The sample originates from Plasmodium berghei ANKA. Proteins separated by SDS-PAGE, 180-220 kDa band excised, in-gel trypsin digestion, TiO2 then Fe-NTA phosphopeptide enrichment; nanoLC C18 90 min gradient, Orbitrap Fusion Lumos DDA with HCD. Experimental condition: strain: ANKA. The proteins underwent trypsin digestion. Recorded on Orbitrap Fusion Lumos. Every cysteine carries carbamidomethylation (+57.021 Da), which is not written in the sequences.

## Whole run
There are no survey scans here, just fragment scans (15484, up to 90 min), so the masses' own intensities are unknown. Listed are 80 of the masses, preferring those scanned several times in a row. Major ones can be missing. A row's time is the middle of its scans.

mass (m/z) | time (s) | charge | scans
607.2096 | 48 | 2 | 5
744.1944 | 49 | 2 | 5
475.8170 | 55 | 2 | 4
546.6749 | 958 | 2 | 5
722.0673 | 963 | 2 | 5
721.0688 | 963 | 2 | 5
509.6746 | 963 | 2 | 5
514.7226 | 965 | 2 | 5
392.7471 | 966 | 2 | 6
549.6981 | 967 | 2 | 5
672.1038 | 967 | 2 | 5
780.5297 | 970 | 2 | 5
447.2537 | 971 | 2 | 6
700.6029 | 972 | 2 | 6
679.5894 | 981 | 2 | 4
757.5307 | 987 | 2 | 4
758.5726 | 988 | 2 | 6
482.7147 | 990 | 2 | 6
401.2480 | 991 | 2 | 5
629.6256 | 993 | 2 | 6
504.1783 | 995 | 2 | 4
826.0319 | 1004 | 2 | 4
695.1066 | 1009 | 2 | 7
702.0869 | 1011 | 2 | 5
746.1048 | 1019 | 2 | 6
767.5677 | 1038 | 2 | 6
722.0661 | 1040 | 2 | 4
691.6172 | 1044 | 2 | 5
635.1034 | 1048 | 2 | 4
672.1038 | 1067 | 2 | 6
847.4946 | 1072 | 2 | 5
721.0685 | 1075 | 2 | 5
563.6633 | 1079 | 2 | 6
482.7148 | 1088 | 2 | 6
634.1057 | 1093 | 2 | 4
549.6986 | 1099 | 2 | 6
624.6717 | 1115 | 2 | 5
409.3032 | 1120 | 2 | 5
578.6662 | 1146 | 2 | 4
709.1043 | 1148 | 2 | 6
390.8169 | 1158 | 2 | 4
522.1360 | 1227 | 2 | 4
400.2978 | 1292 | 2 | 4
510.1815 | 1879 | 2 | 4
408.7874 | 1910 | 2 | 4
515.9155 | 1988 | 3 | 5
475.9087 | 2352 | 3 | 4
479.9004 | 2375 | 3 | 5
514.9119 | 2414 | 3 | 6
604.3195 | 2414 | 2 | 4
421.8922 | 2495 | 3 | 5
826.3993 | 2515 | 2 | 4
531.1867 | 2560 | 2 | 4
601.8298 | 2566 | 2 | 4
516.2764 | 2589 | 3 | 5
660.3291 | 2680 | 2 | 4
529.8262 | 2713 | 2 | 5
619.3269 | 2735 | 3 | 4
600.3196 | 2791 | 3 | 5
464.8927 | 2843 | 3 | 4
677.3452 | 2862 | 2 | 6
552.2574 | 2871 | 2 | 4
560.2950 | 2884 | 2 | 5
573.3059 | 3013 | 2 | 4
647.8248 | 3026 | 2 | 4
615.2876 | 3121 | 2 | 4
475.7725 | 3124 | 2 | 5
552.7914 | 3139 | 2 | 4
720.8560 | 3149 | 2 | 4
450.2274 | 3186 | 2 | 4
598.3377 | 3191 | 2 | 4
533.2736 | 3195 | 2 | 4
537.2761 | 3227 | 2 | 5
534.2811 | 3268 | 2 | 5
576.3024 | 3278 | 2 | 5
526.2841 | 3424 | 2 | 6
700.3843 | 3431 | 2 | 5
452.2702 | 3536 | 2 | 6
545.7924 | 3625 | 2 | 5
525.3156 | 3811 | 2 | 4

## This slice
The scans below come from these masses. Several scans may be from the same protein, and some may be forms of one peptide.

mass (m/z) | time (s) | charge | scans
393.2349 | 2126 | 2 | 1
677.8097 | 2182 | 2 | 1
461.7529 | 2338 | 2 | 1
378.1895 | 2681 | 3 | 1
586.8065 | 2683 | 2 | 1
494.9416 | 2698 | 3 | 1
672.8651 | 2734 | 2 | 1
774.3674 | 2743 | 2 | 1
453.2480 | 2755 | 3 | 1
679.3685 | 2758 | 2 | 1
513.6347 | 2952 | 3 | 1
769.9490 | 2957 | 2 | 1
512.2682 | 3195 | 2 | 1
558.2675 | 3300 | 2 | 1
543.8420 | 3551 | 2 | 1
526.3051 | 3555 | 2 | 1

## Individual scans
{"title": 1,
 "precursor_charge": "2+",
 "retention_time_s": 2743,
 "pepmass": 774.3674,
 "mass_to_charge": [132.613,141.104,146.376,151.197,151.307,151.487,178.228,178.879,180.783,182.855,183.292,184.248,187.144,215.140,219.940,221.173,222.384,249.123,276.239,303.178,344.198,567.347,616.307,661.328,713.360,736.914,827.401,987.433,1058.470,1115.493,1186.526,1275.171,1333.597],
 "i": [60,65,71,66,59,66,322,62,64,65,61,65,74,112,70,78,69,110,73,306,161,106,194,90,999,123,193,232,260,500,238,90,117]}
Plausible peptides:
1. ITFAGACNPPTDAGR - secure
Protein: Dynein heavy chain, putative (PBANKA_0214000, A0A509ADV1)
Fragment assignments:
ion	m/z
y3	303.178
y6	616.307
y7	713.360
y8	827.401
y9	987.433
y10	1058.470
y11	1115.493
y12	1186.526
y13	1333.597
b2	215.140
b3-18	344.198
a2	187.144
int TF	249.123

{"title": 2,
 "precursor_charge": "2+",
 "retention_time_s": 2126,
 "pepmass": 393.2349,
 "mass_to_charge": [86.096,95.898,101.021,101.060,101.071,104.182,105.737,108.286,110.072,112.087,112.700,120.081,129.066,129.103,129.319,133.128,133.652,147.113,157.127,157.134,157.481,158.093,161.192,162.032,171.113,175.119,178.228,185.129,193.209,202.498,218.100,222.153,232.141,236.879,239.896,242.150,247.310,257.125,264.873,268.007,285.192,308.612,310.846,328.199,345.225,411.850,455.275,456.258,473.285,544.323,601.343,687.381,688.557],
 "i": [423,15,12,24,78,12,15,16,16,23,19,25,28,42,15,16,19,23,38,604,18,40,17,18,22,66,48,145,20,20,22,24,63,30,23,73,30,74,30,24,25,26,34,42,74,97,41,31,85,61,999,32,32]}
Plausible peptides:
1. ALGAQLGR - secure
Protein: Dynein heavy chain, putative (PBANKA_0214000, A0A509ADV1)
Fragment assignments:
ion	m/z
y1	175.119
y2	232.141
y3	345.225
y4	473.285
y5	544.323
y6	601.343
b2	185.129
b3	242.150
y1-17	158.093
y3-17	328.199
y4-18	455.275
y4-17	456.258
a2	157.134
int GA	129.066
int LG	171.113
int GAQ	257.125
immonium L/I	86.096
immonium Q	101.071
immonium R-17	112.087

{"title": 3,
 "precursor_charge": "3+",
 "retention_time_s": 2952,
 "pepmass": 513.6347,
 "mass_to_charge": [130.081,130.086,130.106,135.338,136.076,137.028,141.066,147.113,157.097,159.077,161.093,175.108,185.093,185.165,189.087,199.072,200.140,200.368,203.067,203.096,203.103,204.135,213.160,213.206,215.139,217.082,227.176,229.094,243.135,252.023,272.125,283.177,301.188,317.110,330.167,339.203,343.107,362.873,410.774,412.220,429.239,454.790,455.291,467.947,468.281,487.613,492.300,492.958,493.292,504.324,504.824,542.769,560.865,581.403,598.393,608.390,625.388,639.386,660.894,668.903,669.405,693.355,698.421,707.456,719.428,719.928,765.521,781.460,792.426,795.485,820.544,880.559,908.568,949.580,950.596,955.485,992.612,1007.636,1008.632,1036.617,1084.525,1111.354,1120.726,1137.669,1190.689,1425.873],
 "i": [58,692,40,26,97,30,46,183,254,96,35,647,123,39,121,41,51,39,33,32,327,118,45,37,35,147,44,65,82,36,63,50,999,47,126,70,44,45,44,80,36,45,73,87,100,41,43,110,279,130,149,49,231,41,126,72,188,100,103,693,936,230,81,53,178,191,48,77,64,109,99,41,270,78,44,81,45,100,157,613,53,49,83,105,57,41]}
Plausible peptides:
1. TTSELVLRPIQPGK - secure
Protein: Dynein heavy chain, putative (PBANKA_0214000, A0A509ADV1)
Fragment assignments:
ion	m/z
y1	147.113
y2	204.135
y3	301.188
y6	639.386
y7	795.485
y8	908.568
y8^2	454.790
y9	1007.636
y9^2	504.324
y10	1120.726
y10^2	560.865
y11^2	625.388
y12^2	668.903
y13^2	719.428
b2	203.103
y1-17	130.086
y3-18	283.177
y4-17	412.220
b2-18	185.093
b3-18	272.125
a2	175.108
int TS-28	161.093
int LV-28	185.165
int TS	189.087
int SE-18	199.072
int LV	213.160
int EL-28	215.139
int SE	217.082
int EL	243.135
int SEL	330.167
int PIQ	339.203
int SELV	429.239
int ELVL	455.291
y9^2 isotope	504.824
y12^2 isotope	669.405
y13^2 isotope	719.928
Likely co-fragmented peptide: NNLIEYVSSTDRK/3 at m/z 513.60, with b2 229.094, y6 693.355, y7 792.426, y8 955.485, y9 1084.525

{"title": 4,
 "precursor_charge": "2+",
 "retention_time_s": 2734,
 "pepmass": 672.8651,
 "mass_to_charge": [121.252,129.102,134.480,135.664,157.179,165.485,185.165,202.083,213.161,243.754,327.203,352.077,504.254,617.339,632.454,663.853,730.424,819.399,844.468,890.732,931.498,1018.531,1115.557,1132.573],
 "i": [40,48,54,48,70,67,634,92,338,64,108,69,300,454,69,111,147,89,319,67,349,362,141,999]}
Plausible peptides:
1. LVNSSNLLNTNR - secure
Protein: Dynein heavy chain, putative (PBANKA_0214000, A0A509ADV1)
Fragment assignments:
ion	m/z
y4	504.254
y5	617.339
y6	730.424
y7	844.468
y8	931.498
y9	1018.531
y10	1132.573
b2	213.161
b3	327.203
y10-17	1115.557
a2	185.165
int NS	202.083

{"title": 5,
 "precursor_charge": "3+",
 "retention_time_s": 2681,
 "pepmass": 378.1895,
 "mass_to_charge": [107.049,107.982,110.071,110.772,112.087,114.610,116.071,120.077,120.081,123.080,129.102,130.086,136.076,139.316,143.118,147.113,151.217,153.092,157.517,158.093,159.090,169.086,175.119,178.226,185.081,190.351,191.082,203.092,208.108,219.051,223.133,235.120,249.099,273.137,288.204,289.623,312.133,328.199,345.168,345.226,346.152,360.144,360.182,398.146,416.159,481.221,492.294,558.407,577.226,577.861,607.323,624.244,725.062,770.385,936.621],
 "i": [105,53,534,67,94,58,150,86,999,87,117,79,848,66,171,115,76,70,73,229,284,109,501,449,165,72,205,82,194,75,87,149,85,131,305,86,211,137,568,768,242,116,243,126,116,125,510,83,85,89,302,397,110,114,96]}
Plausible peptides:
1. QPHYDFGLR - secure
Protein: Dynein heavy chain, putative (PBANKA_0214000, A0A509ADV1)
Fragment assignments:
ion	m/z
y1	175.119
y2	288.204
y3	345.226
y4	492.294
y5	607.323
y6	770.385
y1-17	158.093
y3-17	328.199
b2-18	208.108
b3-18	345.168
b3-17	346.152
b5-17	624.244
b5-18^2	312.133
int PH	235.120
int HYD	416.159
immonium H	110.071
immonium R-17	112.087
immonium F	120.081
immonium Y	136.076

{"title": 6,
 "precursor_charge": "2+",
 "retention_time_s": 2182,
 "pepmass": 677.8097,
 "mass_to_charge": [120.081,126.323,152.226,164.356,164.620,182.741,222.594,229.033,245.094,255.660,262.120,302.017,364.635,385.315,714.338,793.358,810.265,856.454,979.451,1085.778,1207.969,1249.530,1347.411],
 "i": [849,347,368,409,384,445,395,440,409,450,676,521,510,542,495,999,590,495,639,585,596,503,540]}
Plausible peptides:
1. FNNSVSDSDIEK - probable
Protein: Dynein heavy chain, putative (PBANKA_0214000, A0A509ADV1)
Fragment assignments:
ion	m/z
y7	793.358
y9	979.451
b2	262.120
b2-17	245.094
immonium F	120.081

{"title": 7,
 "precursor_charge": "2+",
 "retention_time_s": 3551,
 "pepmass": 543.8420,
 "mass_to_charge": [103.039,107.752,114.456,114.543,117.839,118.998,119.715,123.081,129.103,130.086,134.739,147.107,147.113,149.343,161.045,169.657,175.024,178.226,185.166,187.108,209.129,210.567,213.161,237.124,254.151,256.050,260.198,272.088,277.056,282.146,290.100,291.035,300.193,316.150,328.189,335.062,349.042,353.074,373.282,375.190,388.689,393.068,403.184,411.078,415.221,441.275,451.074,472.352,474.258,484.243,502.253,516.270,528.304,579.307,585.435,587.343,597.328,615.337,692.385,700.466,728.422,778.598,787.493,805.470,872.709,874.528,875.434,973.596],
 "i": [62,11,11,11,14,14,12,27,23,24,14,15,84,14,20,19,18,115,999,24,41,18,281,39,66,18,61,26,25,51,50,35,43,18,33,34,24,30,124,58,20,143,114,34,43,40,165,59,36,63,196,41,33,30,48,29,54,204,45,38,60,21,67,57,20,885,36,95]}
Plausible peptides:
1. LVSSDIVLIK - secure
Protein: Dynein heavy chain, putative (PBANKA_0214000, A0A509ADV1)
Fragment assignments:
ion	m/z
y1	147.113
y2	260.198
y3	373.282
y4	472.352
y5	585.435
y6	700.466
y7	787.493
y8	874.528
y9	973.596
b2	213.161
b3	300.193
b5	502.253
b6	615.337
y1-18	129.103
y1-17	130.086
b5-18	484.243
b6-18	597.328
a2	185.166
a5	474.258
a6	587.343
int VS	187.108
int SSD-18	272.088
int SSD	290.100
int SDI	316.150
int DIV	328.189
int SSDI	403.184
int SDIV	415.221
int DIVL	441.275

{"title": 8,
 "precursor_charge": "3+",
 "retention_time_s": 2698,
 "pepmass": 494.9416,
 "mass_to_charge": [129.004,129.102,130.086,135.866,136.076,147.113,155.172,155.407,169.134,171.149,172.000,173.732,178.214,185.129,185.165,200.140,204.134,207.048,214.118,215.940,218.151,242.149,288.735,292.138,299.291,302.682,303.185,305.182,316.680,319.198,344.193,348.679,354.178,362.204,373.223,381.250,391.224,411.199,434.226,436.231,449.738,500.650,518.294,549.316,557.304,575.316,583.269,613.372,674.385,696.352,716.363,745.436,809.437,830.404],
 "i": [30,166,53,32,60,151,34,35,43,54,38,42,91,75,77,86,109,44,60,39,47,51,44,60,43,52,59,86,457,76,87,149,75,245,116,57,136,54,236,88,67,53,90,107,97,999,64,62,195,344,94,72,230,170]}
Plausible peptides:
1. LQHGIM[+15.9949]LVGGVGTGK - secure
Protein: Dynein heavy chain, putative (PBANKA_0214000, A0A509ADV1)
Fragment assignments:
ion	m/z
y1	147.113
y2	204.134
y3	305.182
y4	362.204
y6	518.294
y7	575.316
y8	674.385
b2	242.149
b4	436.231
b5	549.316
b6	696.352
b6^2	348.679
b7	809.437
y1-18	129.102
y1-17	130.086
y4-18	344.193
y7-18	557.304
b7-64	745.436
int VGG	214.118

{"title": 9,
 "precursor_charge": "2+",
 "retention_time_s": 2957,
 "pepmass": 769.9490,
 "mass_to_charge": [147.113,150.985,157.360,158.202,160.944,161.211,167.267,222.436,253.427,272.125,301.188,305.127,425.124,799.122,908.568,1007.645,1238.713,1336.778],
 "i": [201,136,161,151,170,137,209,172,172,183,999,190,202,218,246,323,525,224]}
The same neutral mass as scan 3, at another charge and at about the same time. Shared peaks include that scan's y1, y3, y8 and y9.
Plausible peptides:
1. TTSELVLRPIQPGK - probable
Protein: Dynein heavy chain, putative (PBANKA_0214000, A0A509ADV1)
Fragment assignments:
ion	m/z
y1	147.113
y3	301.188
y8	908.568
y9	1007.645
b11	1238.713
b3-18	272.125

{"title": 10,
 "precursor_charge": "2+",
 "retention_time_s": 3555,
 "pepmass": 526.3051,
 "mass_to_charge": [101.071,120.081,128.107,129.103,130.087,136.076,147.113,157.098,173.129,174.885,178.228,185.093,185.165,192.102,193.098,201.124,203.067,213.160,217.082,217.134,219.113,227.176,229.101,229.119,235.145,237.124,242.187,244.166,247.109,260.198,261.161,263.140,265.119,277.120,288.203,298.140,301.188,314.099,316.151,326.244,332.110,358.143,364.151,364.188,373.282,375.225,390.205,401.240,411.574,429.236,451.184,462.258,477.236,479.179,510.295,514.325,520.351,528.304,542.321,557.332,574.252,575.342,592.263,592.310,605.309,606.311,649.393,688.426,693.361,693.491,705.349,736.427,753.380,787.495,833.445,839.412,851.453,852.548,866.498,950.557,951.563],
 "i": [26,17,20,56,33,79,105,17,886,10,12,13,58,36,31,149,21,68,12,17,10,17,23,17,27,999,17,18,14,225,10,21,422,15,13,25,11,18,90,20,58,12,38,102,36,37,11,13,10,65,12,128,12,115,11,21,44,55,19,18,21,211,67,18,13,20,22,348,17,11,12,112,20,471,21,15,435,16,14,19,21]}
Plausible peptides:
1. TYVILSDLK - secure
Protein: Dynein heavy chain, putative (PBANKA_0214000, A0A509ADV1)
Fragment assignments:
ion	m/z
y1	147.113
y2	260.198
y3	375.225
y4	462.258
y5	575.342
y6	688.426
y7	787.495
y8	950.557
b2	265.119
b3	364.188
y1-18	129.103
y1-17	130.087
y2-18	242.187
y5-18	557.332
b2-18	247.109
a2	237.124
int VI-28	185.165
int SD	203.067
int VI	213.160
int IL	227.176
int DL	229.119
int YV-28	235.145
int YV	263.140
int VIL	326.244
int ILSD	429.236
immonium Y	136.076
y8 isotope	951.563
Likely co-fragmented peptide: SLDSEFILK/2 at m/z 526.29, with b2 201.124, b3 316.151, y3 373.282, y4 520.351, y5 649.393, y6 736.427, y7 851.453

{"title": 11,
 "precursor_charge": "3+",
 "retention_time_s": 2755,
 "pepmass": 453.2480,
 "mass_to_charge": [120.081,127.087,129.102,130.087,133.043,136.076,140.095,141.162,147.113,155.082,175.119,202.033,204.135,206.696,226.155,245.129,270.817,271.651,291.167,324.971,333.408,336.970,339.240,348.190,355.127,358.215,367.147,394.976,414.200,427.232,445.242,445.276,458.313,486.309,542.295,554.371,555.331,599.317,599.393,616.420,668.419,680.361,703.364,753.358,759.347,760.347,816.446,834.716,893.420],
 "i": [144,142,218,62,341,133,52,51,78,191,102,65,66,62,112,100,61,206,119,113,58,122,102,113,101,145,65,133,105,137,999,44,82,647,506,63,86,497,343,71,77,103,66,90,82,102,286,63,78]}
Plausible peptides:
1. KPFILCGPPGSGK - secure
Protein: Dynein heavy chain, putative (PBANKA_0214000, A0A509ADV1)
Fragment assignments:
ion	m/z
y1	147.113
y2	204.135
y3	291.167
y4	348.190
y5	445.242
y6	542.295
y6^2	271.651
y7	599.317
y8	759.347
b2	226.155
b4	486.309
b5	599.393
b7	816.446
y1-18	129.102
y1-17	130.087
y5-18	427.232
a4	458.313
int GP-28	127.087
int GP	155.082
int PF	245.129
int PFI	358.215
immonium F	120.081
immonium C(cam)	133.043

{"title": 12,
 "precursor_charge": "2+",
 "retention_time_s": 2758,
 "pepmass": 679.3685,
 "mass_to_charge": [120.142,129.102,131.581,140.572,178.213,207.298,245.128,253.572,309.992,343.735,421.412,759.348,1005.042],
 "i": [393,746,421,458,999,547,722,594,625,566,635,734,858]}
Plausible peptides:
1. KPFILCGPPGSGK - uncertain
Protein: Dynein heavy chain, putative (PBANKA_0214000, A0A509ADV1), if the peptide is right
Fragment assignments:
ion	m/z
y8	759.348
y1-18	129.102

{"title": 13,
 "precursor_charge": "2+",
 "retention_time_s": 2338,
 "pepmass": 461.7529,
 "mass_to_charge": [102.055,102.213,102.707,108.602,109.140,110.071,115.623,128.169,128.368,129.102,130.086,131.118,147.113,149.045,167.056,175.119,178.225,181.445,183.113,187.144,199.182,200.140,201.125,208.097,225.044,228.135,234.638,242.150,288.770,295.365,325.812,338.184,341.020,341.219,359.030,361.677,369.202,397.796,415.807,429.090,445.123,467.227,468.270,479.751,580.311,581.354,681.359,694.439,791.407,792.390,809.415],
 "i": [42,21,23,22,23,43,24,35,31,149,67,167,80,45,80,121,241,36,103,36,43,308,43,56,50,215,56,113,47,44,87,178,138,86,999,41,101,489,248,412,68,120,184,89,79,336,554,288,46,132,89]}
Plausible peptides:
1. LQTIEYR - secure
Protein: Dynein heavy chain, putative (PBANKA_0214000, A0A509ADV1)
Fragment assignments:
ion	m/z
y1	175.119
y2	338.184
y3	467.227
y4	580.311
y5	681.359
y6	809.415
b2	242.150
y6-18	791.407
y6-17	792.390
immonium E	102.055

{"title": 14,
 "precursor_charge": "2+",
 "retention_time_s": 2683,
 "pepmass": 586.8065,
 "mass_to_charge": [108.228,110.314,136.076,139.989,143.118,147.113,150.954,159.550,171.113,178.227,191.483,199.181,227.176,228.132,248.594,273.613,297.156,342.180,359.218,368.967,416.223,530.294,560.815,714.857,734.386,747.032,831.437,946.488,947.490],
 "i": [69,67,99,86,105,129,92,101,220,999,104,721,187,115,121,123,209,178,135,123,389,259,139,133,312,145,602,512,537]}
Plausible peptides:
1. LGGNPFGPAGTGK - secure
Protein: Dynein heavy chain, putative (PBANKA_0214000, A0A509ADV1)
Fragment assignments:
ion	m/z
y1	147.113
y6	530.294
y8	734.386
y9	831.437
y9^2	416.223
b2	171.113
b3	228.132
b4	342.180
a2	143.118

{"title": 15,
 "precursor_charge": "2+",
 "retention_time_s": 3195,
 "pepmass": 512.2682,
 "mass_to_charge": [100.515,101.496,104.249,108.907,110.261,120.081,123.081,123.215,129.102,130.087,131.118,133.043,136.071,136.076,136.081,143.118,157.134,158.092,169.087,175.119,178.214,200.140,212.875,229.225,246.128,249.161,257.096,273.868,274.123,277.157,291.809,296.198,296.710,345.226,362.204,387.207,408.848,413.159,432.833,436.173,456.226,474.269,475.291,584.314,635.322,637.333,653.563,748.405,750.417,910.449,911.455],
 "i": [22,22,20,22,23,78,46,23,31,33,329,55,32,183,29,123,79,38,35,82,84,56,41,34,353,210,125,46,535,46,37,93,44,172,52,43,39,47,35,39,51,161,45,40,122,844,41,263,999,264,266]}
Plausible peptides:
1. LCIYEGLR - secure
Protein: Dynein heavy chain, putative (PBANKA_0214000, A0A509ADV1)
Fragment assignments:
ion	m/z
y1	175.119
y3	345.226
y4	474.269
y5	637.333
y6	750.417
y7	910.449
b2	274.123
b3	387.207
y1-17	158.092
a2	246.128
int IY-28	249.161
int IY	277.157
immonium C(cam)	133.043
immonium Y	136.076
y7 isotope	911.455

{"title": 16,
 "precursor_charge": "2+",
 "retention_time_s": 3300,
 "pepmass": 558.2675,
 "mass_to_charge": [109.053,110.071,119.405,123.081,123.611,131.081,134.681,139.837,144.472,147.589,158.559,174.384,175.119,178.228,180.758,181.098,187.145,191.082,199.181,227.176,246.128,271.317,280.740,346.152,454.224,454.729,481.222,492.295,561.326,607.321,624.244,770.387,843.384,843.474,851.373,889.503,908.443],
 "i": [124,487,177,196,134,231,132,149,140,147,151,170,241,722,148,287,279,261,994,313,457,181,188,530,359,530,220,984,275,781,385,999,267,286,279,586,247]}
Compared with scan 5, this peptide measures about 17.03 Da lighter. Shared peaks include scan 5's y1, y4, y5 and y6.
Plausible peptides:
1. [-17.0265]-QPHYDFGLR - secure
Protein: Dynein heavy chain, putative (PBANKA_0214000, A0A509ADV1)
Fragment assignments:
ion	m/z
y1	175.119
y4	492.295
y5	607.321
y6	770.387
y7^2	454.224
b3	346.152
b5	624.244
b2-18	191.082
a2	181.098
immonium H	110.071

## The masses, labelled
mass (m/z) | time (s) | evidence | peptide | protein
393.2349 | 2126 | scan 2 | ALGAQLGR | Dynein heavy chain, putative (A0A509ADV1)
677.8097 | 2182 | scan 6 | FNNSVSDSDIEK | Dynein heavy chain, putative (A0A509ADV1)
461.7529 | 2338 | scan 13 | LQTIEYR | Dynein heavy chain, putative (A0A509ADV1)
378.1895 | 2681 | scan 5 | QPHYDFGLR | Dynein heavy chain, putative (A0A509ADV1)
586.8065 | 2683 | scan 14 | LGGNPFGPAGTGK | Dynein heavy chain, putative (A0A509ADV1)
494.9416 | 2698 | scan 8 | LQHGIM[+15.9949]LVGGVGTGK | Dynein heavy chain, putative (A0A509ADV1)
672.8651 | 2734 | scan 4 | LVNSSNLLNTNR | Dynein heavy chain, putative (A0A509ADV1)
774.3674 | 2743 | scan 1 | ITFAGACNPPTDAGR | Dynein heavy chain, putative (A0A509ADV1)
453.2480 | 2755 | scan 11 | KPFILCGPPGSGK | Dynein heavy chain, putative (A0A509ADV1)
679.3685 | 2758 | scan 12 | KPFILCGPPGSGK (uncertain) | Dynein heavy chain, putative (A0A509ADV1), if the peptide is right
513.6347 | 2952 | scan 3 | TTSELVLRPIQPGK | Dynein heavy chain, putative (A0A509ADV1)
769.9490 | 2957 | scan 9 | TTSELVLRPIQPGK | Dynein heavy chain, putative (A0A509ADV1)
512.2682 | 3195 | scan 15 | LCIYEGLR | Dynein heavy chain, putative (A0A509ADV1)
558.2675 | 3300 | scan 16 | [-17.0265]-QPHYDFGLR | Dynein heavy chain, putative (A0A509ADV1)
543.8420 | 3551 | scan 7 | LVSSDIVLIK | Dynein heavy chain, putative (A0A509ADV1)
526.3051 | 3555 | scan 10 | TYVILSDLK | Dynein heavy chain, putative (A0A509ADV1)

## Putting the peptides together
- Scans 1, 2, 3, 4, 5, 6, 7, 8, 9, 10, 11, 13, 14, 15 and 16: 13 peptides of Dynein heavy chain, putative (PBANKA_0214000, A0A509ADV1). These scans cover residues 1509-1517, 2037-2049, 2055-2062, 2210-2218, 2293-2302, 2354-2368, 2629-2635, 2693-2704, 2769-2780, 2838-2850, 2893-2906, 2959-2973 and 3077-3084 of its 5058 residues. Scan 12 may belong here too.